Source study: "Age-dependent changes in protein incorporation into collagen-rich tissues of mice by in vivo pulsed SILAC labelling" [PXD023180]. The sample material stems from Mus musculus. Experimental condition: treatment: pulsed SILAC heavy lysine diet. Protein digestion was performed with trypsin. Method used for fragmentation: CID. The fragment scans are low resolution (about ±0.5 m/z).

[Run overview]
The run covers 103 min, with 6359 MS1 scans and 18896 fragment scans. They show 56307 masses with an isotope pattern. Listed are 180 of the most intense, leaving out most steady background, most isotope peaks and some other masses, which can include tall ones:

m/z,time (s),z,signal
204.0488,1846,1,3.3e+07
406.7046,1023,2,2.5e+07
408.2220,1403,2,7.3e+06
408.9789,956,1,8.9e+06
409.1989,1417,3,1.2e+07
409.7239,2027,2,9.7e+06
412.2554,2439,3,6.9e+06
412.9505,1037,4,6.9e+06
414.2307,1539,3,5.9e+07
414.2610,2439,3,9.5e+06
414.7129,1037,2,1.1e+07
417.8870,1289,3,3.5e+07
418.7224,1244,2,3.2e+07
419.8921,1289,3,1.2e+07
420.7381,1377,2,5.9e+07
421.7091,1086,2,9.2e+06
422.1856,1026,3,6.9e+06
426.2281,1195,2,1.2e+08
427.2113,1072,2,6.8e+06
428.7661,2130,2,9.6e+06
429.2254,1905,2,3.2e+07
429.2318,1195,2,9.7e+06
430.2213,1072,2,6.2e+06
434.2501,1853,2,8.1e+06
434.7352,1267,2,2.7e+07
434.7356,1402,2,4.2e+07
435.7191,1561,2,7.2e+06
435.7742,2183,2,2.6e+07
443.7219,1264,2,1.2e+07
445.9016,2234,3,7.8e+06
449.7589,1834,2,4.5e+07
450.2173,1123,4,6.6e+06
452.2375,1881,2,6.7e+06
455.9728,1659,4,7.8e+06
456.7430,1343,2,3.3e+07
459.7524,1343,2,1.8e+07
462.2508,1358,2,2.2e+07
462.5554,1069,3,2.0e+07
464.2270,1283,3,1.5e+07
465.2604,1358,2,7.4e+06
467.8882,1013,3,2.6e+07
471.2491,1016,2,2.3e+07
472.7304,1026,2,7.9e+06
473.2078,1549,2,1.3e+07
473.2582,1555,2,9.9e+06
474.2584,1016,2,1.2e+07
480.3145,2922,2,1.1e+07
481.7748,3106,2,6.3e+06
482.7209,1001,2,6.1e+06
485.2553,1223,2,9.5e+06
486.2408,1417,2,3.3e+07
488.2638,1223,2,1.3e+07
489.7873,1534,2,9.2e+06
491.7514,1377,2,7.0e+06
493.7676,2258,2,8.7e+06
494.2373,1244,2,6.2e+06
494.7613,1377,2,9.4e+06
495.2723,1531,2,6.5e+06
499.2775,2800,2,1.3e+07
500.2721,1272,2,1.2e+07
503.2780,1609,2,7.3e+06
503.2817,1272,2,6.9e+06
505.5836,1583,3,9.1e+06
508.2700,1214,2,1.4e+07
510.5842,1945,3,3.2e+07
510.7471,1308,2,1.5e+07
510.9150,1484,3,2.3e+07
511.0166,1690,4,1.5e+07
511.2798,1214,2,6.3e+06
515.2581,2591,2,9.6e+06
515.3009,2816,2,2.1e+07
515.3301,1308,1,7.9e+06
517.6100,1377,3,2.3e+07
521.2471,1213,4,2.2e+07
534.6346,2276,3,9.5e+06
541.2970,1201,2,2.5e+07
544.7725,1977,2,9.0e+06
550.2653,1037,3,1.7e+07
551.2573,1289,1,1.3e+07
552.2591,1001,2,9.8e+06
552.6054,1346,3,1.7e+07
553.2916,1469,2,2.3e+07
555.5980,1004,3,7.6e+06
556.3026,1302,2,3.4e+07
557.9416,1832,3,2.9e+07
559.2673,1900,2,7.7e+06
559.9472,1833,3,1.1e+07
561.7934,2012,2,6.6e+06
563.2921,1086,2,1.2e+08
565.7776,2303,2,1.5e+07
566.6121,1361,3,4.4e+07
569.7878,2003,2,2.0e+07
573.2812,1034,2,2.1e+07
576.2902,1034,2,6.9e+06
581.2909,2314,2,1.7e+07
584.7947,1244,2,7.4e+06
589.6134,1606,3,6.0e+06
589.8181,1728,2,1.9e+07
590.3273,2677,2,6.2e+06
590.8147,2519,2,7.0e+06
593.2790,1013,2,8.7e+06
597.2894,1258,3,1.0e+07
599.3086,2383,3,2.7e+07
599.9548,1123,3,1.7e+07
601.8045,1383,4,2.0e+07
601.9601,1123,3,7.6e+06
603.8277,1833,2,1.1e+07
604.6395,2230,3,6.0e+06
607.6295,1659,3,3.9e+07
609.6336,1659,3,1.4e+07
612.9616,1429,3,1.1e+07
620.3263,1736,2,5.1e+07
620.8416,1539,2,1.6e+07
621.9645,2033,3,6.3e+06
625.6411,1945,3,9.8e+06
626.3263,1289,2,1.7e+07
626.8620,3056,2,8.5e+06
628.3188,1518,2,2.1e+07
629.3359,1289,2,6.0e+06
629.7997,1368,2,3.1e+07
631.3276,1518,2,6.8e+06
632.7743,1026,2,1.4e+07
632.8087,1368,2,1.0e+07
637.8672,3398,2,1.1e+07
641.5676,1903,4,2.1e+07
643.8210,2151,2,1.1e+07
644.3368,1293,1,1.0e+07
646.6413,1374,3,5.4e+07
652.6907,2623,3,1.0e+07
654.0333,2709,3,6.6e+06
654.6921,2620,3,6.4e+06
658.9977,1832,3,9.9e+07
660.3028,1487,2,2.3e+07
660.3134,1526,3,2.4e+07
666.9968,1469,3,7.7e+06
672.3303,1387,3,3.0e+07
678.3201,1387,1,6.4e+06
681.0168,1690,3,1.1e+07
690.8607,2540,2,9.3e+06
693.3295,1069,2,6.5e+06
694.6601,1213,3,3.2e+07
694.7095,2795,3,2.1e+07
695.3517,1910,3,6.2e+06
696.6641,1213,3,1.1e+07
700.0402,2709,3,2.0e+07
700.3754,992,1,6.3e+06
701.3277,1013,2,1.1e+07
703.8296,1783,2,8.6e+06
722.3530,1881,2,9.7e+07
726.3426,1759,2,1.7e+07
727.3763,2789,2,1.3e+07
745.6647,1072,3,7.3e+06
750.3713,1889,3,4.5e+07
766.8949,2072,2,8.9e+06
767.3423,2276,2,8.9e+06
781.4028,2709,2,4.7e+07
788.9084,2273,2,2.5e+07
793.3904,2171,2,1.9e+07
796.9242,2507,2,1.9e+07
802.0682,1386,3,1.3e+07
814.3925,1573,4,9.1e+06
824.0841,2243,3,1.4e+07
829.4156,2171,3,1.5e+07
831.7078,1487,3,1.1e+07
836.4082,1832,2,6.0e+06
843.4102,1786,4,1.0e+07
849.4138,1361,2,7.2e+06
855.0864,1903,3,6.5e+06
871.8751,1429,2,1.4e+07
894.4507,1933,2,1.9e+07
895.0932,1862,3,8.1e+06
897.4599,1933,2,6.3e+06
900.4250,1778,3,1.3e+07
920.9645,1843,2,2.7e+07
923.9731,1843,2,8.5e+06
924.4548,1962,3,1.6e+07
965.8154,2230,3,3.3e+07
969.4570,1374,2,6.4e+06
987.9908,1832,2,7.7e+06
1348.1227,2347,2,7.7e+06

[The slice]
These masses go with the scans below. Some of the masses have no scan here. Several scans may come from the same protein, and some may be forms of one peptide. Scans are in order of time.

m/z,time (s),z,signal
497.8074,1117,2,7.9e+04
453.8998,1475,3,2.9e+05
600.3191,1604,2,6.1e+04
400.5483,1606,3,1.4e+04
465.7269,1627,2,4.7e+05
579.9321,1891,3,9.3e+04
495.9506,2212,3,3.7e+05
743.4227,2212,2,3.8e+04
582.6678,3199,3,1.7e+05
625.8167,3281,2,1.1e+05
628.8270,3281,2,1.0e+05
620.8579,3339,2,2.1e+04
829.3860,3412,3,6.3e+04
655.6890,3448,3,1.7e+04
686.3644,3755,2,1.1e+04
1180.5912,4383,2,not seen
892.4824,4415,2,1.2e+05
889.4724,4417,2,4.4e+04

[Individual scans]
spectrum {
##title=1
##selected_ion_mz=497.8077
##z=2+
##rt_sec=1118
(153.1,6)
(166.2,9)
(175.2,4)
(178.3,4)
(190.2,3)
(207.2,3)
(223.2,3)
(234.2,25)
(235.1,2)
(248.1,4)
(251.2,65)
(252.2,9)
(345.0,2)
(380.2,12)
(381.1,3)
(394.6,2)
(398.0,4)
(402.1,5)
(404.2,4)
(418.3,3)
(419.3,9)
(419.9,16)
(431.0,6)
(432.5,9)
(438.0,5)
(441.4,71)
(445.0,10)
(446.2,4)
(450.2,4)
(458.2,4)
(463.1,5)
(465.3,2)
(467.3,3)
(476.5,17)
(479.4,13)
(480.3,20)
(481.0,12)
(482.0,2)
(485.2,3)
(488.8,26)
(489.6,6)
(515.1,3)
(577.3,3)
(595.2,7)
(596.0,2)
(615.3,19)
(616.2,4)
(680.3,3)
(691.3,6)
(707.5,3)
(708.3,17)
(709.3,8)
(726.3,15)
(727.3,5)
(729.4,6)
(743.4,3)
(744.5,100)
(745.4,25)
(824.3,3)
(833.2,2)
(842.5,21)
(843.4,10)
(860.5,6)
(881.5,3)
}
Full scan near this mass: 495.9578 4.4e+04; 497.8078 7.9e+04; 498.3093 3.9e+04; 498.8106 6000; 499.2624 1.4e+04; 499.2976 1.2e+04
Peak assignments: y1 at 153.1, b2 at 251.2, b3 at 380.2, b3 isotope at 381.1, y7-H2O^2+ at 432.5, y7^2+ at 441.4, precursor-H2O^2+ at 488.8, b5-H2O at 577.3, b5 at 595.2, b5 isotope at 596.0, y5 at 615.3, y5 isotope at 616.2, b6-NH3 at 691.3, b6 at 708.3, b6 isotope at 709.3, y6 at 744.5, y6 isotope at 745.4, b7 at 842.5, b7 isotope at 843.4, y7 at 881.5
Leading candidate: IHETNLK[+6.0201]K[+6.0201] (0.99)

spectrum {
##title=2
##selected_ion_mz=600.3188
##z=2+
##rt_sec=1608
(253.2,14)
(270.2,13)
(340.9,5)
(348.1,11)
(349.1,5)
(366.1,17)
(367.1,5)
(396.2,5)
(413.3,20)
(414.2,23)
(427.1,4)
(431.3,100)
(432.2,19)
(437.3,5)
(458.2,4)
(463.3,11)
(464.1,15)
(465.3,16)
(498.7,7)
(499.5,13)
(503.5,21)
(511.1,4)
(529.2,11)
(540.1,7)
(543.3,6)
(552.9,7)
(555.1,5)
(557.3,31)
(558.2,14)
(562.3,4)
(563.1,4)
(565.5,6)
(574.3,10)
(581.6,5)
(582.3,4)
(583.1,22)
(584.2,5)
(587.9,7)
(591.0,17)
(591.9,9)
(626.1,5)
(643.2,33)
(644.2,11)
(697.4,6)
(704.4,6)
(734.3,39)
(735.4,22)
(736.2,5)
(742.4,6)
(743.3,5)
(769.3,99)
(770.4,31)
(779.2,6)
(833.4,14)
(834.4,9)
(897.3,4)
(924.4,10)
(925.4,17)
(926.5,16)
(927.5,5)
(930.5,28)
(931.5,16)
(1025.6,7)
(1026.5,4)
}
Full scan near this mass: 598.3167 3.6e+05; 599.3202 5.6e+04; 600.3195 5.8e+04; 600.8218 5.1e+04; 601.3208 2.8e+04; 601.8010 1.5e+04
Peak assignments: b2-NH3 at 253.2, b2 at 270.2, y4-H2O at 413.3, y4-NH3 at 414.2, y4 at 431.3, y4 isotope at 432.2, y8^2+ at 437.3, b4 at 458.2, y5-NH3 at 529.2, b5 at 557.3, b5 isotope at 558.2, y6 at 643.2, y6 isotope at 644.2, y7 at 742.4, b7 at 769.3, b7 isotope at 770.4, y9 at 930.5, y9 isotope at 931.5, b10 at 1025.6, b10 isotope at 1026.5
Leading candidate: IRGMVPDQAGR (0.99)

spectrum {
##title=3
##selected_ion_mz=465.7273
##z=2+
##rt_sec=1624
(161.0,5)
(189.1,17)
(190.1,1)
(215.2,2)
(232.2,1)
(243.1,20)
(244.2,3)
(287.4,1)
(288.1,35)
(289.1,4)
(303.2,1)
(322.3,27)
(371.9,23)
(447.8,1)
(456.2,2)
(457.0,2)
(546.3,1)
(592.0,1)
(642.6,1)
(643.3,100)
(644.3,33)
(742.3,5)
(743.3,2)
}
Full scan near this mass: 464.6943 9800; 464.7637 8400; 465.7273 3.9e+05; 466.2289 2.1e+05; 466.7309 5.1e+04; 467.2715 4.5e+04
Relative to scan 2, this peptide measures about 269.18 Da lighter. The peaks in common include scan 2's y6 and y7. Moved by the same mass: that scan's b4 to 189.1 (b2 here), b5 to 288.1 (b3 here).
Peak assignments: a2 at 161.0, b2 at 189.1, y2-NH3 at 215.2, y2 at 232.2, b3 at 288.1, y3 at 303.2, y6^2+ at 322.3, y7^2+ at 371.9, y6 at 643.3, y6 isotope at 644.3, y7 at 742.3, y7 isotope at 743.3
Leading candidate: GMVPDQAGR (0.99)

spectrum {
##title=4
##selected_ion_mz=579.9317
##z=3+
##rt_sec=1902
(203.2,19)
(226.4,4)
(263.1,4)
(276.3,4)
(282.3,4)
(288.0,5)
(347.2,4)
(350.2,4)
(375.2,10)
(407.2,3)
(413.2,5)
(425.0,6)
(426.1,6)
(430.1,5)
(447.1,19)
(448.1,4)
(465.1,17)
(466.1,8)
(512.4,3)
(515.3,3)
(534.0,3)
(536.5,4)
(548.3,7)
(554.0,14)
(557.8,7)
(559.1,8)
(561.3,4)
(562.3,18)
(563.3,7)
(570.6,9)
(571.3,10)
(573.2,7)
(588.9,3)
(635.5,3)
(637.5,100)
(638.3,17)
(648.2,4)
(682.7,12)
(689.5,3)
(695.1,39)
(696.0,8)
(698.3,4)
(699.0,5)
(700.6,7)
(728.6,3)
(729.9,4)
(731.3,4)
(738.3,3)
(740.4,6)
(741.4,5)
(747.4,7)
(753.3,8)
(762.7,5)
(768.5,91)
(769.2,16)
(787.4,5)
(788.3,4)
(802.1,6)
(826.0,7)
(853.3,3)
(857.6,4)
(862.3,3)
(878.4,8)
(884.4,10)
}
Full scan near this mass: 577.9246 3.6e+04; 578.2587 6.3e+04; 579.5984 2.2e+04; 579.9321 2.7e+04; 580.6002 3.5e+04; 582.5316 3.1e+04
Peak assignments: b2 at 203.2, y3 at 347.2, b3 at 350.2, b4-H2O at 447.1, b4-H2O isotope at 448.1, b4 at 465.1, b5 at 562.3, b5 isotope at 563.3, y10^2+ at 588.9, y11^2+ at 637.5, y12^2+ at 695.1, b7 at 747.4, y13^2+ at 768.5, y14^2+ at 826.0, b8 at 862.3
Leading candidate: SDFDPGQDTYQHPPK[+6.0201] (0.99)

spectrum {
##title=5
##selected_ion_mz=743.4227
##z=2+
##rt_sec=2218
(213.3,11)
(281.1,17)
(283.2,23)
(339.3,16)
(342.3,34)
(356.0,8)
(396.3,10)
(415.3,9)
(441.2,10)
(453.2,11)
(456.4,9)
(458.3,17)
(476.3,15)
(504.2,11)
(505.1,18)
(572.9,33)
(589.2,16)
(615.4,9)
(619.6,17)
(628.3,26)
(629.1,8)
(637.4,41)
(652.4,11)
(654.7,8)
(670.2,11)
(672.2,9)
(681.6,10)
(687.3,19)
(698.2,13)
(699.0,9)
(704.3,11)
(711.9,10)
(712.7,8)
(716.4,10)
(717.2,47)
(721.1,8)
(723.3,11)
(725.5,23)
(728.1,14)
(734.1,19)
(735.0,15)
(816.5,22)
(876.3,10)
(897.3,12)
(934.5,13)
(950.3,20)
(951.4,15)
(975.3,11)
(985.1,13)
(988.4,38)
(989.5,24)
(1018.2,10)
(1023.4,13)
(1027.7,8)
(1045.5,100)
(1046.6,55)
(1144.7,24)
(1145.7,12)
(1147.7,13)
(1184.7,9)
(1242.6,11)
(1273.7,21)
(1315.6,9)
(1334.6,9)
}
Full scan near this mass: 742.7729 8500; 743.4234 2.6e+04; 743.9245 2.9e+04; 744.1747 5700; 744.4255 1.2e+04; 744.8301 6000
Peak assignments: b2 at 213.3, y3 at 339.3, b3 at 342.3, b4 at 441.2, y4-H2O at 458.3, y4 at 476.3, y11^2+ at 572.9, y5 at 589.2, y12^2+ at 637.4, b7-H2O at 652.4, b7 at 670.2, y6 at 717.2, y7 at 816.5, b9 at 897.3, y9 at 988.4, y9 isotope at 989.5, y10 at 1045.5, y10 isotope at 1046.6, y11 at 1144.7, y11 isotope at 1145.7, b11 at 1147.7, y12 at 1273.7, b13-H2O at 1315.6
Leading candidate: LVEVGGDVQLHSVK[+6.0201] (0.99)

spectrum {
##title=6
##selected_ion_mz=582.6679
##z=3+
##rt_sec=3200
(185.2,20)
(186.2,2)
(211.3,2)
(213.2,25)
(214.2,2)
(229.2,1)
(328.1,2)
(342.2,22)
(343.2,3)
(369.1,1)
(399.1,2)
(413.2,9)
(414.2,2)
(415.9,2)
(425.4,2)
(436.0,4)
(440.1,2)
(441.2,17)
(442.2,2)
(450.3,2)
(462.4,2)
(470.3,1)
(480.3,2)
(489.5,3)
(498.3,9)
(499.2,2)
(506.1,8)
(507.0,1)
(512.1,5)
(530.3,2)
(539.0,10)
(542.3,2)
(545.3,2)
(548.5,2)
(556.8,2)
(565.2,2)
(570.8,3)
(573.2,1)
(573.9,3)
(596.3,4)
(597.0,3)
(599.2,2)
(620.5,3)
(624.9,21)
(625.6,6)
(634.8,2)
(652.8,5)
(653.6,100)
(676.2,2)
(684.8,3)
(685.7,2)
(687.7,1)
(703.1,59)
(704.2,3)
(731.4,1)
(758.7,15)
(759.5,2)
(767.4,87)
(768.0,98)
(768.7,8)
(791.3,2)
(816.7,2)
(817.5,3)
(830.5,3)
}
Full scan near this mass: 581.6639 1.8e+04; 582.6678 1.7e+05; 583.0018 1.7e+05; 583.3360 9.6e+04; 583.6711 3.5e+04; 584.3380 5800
Compared with scan 5, the neutral mass is about 260.15 Da heavier. The peaks in common include scan 5's b2, b3 and b4. Moved by the same mass, divided by the ion's charge: that scan's y11^2+ to 703.1 (y13^2+ here), y12^2+ to 767.4 (y14^2+ here).
Peak assignments: a2 at 185.2, b2 at 213.2, b3 at 342.2, y3 at 413.2, y3 isotope at 414.2, b4 at 441.2, b4 isotope at 442.2, y8^2+ at 489.5, b5 at 498.3, b5 isotope at 499.2, b10^2+ or y14-H2O^3+ at 506.1, y9^2+ at 539.0, y10^2+ at 596.3, y11^2+ at 624.9, y12^2+ at 653.6, y13^2+ at 703.1, y14-H2O^2+ at 758.7, y14^2+ at 767.4
Leading candidate: LVEVGGDVQLHSVK[+6.0201]IF (0.99)

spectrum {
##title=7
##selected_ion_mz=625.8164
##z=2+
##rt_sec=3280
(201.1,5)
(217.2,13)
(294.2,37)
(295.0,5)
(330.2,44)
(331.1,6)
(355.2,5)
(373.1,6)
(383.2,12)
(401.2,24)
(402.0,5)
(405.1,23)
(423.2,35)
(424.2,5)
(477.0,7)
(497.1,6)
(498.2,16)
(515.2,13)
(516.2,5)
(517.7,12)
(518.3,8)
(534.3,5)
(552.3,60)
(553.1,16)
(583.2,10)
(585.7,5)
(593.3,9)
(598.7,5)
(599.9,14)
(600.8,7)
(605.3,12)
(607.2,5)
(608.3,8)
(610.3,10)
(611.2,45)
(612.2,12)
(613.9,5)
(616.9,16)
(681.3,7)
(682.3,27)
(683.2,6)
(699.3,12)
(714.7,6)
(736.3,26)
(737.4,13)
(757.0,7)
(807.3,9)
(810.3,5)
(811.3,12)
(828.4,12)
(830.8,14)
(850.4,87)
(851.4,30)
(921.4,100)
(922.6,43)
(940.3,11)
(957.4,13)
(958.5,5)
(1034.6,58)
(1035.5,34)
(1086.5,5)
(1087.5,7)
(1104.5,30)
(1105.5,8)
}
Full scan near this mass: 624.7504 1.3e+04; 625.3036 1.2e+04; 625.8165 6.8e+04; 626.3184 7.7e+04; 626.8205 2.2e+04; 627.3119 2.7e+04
Peak assignments: b2 at 217.2, y2 at 294.2, b3 at 330.2, b4-H2O at 383.2, b4 at 401.2, y3-H2O at 405.1, y3 at 423.2, y3 isotope at 424.2, b5-H2O at 497.1, b5-NH3 at 498.2, b5 at 515.2, b5 isotope at 516.2, y9^2+ at 517.7, y4-H2O at 534.3, y4 at 552.3, y4 isotope at 553.1, y5-H2O at 605.3, b6-H2O at 610.3, precursor-H2O^2+ at 616.9, b7-H2O at 681.3, b7-NH3 at 682.3, b7-NH3 isotope at 683.2, b7 at 699.3, y6 at 736.3, y6 isotope at 737.4, b8-NH3 at 811.3, b8 at 828.4, y7 at 850.4, y7 isotope at 851.4, y8 at 921.4, y8 isotope at 922.6, b9-NH3 at 940.3, b9 at 957.4, b9 isotope at 958.5, y9 at 1034.6, y9 isotope at 1035.5, b10-H2O at 1086.5, b10-NH3 at 1087.5, b10 at 1104.5, b10 isotope at 1105.5
Leading candidate: TDIANLAEEFK (0.99)

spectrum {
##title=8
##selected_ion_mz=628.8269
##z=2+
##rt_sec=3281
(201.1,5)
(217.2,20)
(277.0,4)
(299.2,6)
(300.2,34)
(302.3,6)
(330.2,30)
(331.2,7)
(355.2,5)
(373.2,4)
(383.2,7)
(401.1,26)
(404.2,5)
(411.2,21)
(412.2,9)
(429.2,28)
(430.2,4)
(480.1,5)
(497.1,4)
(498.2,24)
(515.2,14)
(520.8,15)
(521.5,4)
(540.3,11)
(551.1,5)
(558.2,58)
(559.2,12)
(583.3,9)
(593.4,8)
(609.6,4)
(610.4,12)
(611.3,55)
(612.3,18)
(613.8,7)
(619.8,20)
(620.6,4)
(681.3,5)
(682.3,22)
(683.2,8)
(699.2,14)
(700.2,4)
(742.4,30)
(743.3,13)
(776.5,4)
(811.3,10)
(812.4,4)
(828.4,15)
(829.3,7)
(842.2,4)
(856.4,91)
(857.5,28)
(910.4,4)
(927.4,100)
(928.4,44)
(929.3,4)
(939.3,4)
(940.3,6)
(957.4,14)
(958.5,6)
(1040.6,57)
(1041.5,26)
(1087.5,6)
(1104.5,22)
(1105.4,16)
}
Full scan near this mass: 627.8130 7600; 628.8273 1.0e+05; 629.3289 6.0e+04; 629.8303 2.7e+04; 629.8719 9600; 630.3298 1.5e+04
Against scan 7, the neutral mass is about 6.02 Da heavier. Shared peaks include that scan's b2, b3, b4, b5, b7, b8, b9 and b10. Shifted by that mass: that scan's y2 to 300.2, y3 to 429.2, y4 to 558.2, y6 to 742.4, y7 to 856.4.
Peak assignments: b2 at 217.2, y2 at 300.2, a3 at 302.3, b3 at 330.2, a4 at 373.2, b4-H2O at 383.2, b4 at 401.1, y3-H2O at 411.2, y3 at 429.2, y3 isotope at 430.2, b5-H2O at 497.1, b5-NH3 at 498.2, b5 at 515.2, y9^2+ at 520.8, y4-H2O at 540.3, y4 at 558.2, y4 isotope at 559.2, b6-H2O at 610.4, b6-NH3 or y5-H2O at 611.3, precursor-H2O^2+ at 619.8, b7-H2O at 681.3, b7-NH3 at 682.3, b7-NH3 isotope at 683.2, b7 at 699.2, b7 isotope at 700.2, y6 at 742.4, y6 isotope at 743.3, b8-NH3 at 811.3, b8-NH3 isotope at 812.4, b8 at 828.4, b8 isotope at 829.3, y7 at 856.4, y7 isotope at 857.5, y8-NH3 at 910.4, y8 at 927.4, y8 isotope at 928.4, b9-NH3 at 940.3, b9 at 957.4, b9 isotope at 958.5, y9 at 1040.6, y9 isotope at 1041.5, b10-NH3 at 1087.5, b10 at 1104.5, b10 isotope at 1105.4
Leading candidate: TDIANLAEEFK[+6.0201] (0.99)

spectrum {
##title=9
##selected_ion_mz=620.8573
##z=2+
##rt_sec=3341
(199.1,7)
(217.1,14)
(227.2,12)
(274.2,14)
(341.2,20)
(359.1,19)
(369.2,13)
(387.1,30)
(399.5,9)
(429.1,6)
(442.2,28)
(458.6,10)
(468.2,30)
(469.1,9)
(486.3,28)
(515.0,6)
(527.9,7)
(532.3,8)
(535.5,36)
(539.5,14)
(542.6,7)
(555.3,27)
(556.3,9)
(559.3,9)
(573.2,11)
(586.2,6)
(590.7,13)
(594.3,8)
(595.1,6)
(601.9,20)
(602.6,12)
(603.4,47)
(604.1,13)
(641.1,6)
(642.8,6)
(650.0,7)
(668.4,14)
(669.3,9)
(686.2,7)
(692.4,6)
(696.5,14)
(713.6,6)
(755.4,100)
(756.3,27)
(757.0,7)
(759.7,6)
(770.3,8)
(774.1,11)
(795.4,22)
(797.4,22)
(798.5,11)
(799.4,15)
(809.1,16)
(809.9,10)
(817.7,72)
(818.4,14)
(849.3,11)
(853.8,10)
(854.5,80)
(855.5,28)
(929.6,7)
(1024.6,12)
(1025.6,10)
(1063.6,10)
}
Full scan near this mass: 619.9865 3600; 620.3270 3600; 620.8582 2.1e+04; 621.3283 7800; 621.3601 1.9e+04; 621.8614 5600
Peak assignments: b2-H2O at 199.1, b2 at 217.1, b3 at 274.2, y3 at 341.2, a4 at 359.1, b4-H2O or y7-H2O^2+ at 369.2, b4 at 387.1, y4 at 442.2, b5-H2O at 468.2, b5-H2O isotope at 469.1, b5 at 486.3, y5 at 555.3, y5 isotope at 556.3, b6 at 573.2, y6 at 668.4, b7 at 686.2, y7 at 755.4, y7 isotope at 756.3, b8 at 799.4, y8 at 854.5, y8 isotope at 855.5, y10 at 1024.6, y10 isotope at 1025.6
Leading candidate: TDGLVSLLTTSK[+6.0201] (0.99)

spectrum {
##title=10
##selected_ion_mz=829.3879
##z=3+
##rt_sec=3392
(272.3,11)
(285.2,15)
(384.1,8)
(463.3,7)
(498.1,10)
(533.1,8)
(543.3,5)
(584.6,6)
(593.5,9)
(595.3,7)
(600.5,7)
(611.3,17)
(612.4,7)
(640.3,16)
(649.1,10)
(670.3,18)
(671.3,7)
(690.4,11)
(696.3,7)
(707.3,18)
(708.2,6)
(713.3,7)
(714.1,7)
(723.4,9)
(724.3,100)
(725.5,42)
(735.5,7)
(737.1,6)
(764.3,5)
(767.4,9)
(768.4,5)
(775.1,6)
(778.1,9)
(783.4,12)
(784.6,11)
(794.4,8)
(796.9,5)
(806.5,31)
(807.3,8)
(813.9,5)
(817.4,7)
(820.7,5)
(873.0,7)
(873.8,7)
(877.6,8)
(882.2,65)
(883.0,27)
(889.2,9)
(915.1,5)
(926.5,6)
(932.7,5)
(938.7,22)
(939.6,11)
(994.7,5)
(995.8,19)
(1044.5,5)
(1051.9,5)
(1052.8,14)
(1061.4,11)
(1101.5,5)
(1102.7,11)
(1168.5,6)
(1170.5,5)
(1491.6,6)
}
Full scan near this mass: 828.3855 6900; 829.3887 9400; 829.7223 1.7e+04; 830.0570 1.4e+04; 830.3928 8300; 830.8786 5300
Peak assignments: y2 at 272.3, b2 at 285.2, b3 at 384.1, y8^2+ at 463.3, b4 at 498.1, y4 at 533.1, b5 at 611.3, b5 isotope at 612.4, y12^2+ at 649.1, y5 at 670.3, y5 isotope at 671.3, b6-NH3 at 707.3, b6-NH3 isotope at 708.2, y13^2+ at 713.3, b6 at 724.3, b6 isotope at 725.5, y14^2+ at 778.1, y6 at 783.4, y15^2+ at 806.5, y16-H2O^2+ at 873.0, y16^2+ at 882.2, y17^2+ at 938.7, b9-NH3 at 1044.5, y19^2+ at 1051.9, b9 at 1061.4, y20^2+ at 1101.5, y11 at 1168.5, y21^2+ at 1170.5
Leading candidate: FHVNLLC[+47.9847]GEEQGADAALHFNPR (0.90)

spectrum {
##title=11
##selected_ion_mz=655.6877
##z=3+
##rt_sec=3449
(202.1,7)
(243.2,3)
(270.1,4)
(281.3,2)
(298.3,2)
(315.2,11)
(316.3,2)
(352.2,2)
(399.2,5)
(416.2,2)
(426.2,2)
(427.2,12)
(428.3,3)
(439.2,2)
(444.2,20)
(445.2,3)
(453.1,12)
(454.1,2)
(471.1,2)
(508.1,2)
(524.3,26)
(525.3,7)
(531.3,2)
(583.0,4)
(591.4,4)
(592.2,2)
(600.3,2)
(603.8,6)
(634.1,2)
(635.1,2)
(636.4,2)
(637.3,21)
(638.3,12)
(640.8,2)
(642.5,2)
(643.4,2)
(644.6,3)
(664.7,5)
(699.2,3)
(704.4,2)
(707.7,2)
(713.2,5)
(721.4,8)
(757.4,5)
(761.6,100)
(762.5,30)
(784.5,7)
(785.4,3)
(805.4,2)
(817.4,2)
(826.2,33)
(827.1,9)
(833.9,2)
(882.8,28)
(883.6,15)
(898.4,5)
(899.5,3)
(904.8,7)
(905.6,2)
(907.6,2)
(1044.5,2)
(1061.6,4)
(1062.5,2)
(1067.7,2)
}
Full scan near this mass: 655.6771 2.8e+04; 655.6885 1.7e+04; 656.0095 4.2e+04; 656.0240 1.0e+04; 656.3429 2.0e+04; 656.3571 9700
Peak assignments: b4-H2O at 416.2, y5 at 453.1, y5 isotope at 454.1, y6 at 524.3, y6 isotope at 525.3, b10^2+ at 591.4, y7 at 637.3, y7 isotope at 638.3, b12^2+ at 721.4, y8 at 784.5, y8 isotope at 785.4, y9 at 898.4, y9 isotope at 899.5, y10 at 1061.6, y10 isotope at 1062.5
Leading candidate: AK[+6.0201]DINQEVYNFLATAGAK[+6.0201] (0.99)

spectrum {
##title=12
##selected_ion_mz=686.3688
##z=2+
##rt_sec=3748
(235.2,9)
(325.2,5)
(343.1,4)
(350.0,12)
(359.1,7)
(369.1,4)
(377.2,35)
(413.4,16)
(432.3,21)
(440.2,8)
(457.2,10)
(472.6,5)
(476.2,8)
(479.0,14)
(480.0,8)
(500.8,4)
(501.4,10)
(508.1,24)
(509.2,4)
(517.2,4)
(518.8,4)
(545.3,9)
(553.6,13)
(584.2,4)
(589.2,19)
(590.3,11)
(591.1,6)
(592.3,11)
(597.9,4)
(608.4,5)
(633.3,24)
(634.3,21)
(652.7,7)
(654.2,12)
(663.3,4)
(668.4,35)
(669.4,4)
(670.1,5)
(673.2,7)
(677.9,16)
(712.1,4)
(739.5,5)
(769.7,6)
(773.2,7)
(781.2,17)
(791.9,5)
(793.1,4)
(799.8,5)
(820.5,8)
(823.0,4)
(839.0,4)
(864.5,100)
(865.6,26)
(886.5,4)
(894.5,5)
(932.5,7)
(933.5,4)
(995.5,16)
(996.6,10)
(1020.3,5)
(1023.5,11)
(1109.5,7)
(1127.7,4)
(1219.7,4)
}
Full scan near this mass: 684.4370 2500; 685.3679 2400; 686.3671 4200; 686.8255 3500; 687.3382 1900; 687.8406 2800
Peak assignments: a2 at 235.2, b3-H2O at 359.1, b3 at 377.2, y4 at 440.2, b4 at 508.1, b4 isotope at 509.2, y6 at 654.2, y8 at 864.5, y8 isotope at 865.6, b8 at 932.5, b8 isotope at 933.5, y9 at 995.5, y9 isotope at 996.6, b11 at 1219.7
Leading candidate: DFNMPLTISSLK[+6.0201] (0.99)

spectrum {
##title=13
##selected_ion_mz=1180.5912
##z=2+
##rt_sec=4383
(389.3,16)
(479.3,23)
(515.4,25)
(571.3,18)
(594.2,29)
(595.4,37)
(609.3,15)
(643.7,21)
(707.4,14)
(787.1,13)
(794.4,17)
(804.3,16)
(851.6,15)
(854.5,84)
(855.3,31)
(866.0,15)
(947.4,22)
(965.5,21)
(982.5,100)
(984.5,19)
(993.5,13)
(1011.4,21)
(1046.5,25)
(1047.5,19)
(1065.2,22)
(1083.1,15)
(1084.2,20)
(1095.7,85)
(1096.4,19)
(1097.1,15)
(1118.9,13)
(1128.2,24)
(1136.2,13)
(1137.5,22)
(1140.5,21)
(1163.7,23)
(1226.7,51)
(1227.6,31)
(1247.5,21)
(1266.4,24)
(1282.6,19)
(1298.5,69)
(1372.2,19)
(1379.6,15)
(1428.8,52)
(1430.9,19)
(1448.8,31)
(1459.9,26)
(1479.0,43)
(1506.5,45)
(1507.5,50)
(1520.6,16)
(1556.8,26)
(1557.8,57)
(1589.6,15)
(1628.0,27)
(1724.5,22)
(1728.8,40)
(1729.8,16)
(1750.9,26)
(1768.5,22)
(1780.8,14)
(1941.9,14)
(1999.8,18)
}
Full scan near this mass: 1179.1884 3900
Peak assignments: y6 at 594.2, y7 at 707.4, b8 at 804.3, y8 at 854.5, y9-NH3 at 965.5, y9 at 982.5, b10-NH3 at 1046.5, b10-NH3 isotope at 1047.5, y10 at 1095.7, y11 at 1226.7, y11 isotope at 1227.6, b12-H2O at 1247.5, y13 at 1428.8, b14 at 1506.5, b14 isotope at 1507.5, y14 at 1556.8, y16 at 1728.8, y16 isotope at 1729.8
Leading candidate: VAM[+15.9949]QDATAQMAMLQFISSGLPK[+6.0201] (0.90)

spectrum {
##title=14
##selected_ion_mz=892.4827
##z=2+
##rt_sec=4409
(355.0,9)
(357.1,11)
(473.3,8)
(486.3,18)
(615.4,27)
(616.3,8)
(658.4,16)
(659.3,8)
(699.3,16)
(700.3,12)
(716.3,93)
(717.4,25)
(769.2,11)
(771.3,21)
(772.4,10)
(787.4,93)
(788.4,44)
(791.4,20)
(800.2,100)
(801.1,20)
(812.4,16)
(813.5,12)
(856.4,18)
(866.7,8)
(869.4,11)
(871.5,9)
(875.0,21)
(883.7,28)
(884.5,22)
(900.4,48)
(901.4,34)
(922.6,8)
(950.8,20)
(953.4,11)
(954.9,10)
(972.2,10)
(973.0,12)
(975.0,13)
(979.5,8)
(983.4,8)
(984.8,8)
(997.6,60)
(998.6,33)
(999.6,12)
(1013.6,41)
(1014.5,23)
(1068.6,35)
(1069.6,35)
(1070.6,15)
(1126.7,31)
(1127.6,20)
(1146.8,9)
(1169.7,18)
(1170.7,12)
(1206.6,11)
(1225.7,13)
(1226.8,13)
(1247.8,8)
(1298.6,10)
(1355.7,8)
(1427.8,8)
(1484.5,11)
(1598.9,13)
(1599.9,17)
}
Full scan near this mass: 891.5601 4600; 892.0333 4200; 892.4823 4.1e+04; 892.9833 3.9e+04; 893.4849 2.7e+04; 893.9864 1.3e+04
Peak assignments: y3 at 357.1, y4 at 486.3, y5 at 615.4, y5 isotope at 616.3, b6 at 658.4, b6 isotope at 659.3, y6-NH3 at 699.3, y6 at 716.3, y6 isotope at 717.4, b7 at 771.3, b7 isotope at 772.4, y7 at 787.4, y7 isotope at 788.4, y14^2+ at 800.2, precursor-H2O^2+ at 883.7, y8 at 900.4, y8 isotope at 901.4, b9-H2O at 979.5, b9 at 997.6, b9 isotope at 998.6, y9 at 1013.6, y9 isotope at 1014.5, b10 at 1068.6, y10 at 1126.7, y10 isotope at 1127.6, b11 at 1169.7, b11 isotope at 1170.7, y11 at 1225.7, b12 at 1298.6, b13 at 1427.8, y14 at 1598.9
Leading candidate: GQPFEVLLIATEEGFK[+6.0201] (0.99)

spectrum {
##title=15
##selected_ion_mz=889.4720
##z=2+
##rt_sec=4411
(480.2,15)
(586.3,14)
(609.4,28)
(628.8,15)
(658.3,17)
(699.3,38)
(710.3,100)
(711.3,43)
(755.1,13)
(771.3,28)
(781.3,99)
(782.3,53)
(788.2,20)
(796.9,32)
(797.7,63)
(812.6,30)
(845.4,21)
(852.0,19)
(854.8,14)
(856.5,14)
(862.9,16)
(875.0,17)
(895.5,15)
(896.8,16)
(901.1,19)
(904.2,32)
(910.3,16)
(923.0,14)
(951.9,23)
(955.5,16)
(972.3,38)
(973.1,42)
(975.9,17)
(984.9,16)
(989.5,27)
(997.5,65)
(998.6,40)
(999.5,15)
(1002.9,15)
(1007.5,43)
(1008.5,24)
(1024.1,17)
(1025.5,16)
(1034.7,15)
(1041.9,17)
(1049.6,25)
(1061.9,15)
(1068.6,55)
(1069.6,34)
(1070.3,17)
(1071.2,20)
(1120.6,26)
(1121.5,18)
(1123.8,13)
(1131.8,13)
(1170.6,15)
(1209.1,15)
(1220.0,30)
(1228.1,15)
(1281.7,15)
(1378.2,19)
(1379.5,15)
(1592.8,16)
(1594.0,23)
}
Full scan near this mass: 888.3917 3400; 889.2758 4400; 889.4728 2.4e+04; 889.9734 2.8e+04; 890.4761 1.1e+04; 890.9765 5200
Against scan 14, the neutral mass is about 6.02 Da lighter. Recurring here: that scan's b6, b7, b9 and b10. Shifted by that mass: scan 14's y4 to 480.2, y5 to 609.4, y6 to 710.3, y7 to 781.3, y9 to 1007.5.
Peak assignments: y4 at 480.2, y5 at 609.4, b6 at 658.3, y6 at 710.3, y6 isotope at 711.3, b7 at 771.3, y7 at 781.3, y7 isotope at 782.3, y14^2+ at 796.9, a8 at 856.5, y9-H2O at 989.5, b9 at 997.5, b9 isotope at 998.6, y9 at 1007.5, y9 isotope at 1008.5, b10 at 1068.6, b10 isotope at 1069.6, y10 at 1120.6, y10 isotope at 1121.5, b12-NH3 at 1281.7, y14 at 1592.8
Leading candidate: GQPFEVLLIATEEGFK (0.99)

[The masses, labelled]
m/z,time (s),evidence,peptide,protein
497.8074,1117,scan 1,IHETNLK[+6.0201]K[+6.0201],Aco2
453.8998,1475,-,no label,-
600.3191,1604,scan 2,IRGMVPDQAGR,Lgals7
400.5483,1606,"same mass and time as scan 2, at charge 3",IRGMVPDQAGR,Lgals7
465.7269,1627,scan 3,GMVPDQAGR,Lgals7
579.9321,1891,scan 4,SDFDPGQDTYQHPPK[+6.0201],Aco2
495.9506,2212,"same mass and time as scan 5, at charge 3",LVEVGGDVQLHSVK[+6.0201],Lgals7
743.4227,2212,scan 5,LVEVGGDVQLHSVK[+6.0201],Lgals7
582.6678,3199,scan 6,LVEVGGDVQLHSVK[+6.0201]IF,Lgals7
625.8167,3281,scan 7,TDIANLAEEFK,Aco2
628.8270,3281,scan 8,TDIANLAEEFK[+6.0201],Aco2
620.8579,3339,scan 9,TDGLVSLLTTSK[+6.0201],Galk1
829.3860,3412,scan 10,FHVNLLC[+47.9847]GEEQGADAALHFNPR,Lgals7
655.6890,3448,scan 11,AK[+6.0201]DINQEVYNFLATAGAK[+6.0201],Aco2
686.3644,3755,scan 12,DFNMPLTISSLK[+6.0201],Pdlim5
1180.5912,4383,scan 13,VAM[+15.9949]QDATAQMAMLQFISSGLPK[+6.0201],Aco2
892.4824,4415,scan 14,GQPFEVLLIATEEGFK[+6.0201],Lgals7
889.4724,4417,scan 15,GQPFEVLLIATEEGFK,Lgals7

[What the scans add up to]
- Scans 1, 4, 7, 8, 11 and 13: 5 peptides of Aconitate hydratase, mitochondrial (Aco2, Q99KI0). These scans cover residues 96-117, 143-160, 313-323, 535-549 and 694-701 of its 780 residues.
- Scans 2, 3, 5, 6, 10, 14 and 15: 6 peptides of Galectin (Lgals7, Q9CRB1). These scans cover residues 22-54, 84-99 and 121-136 of its 136 residues.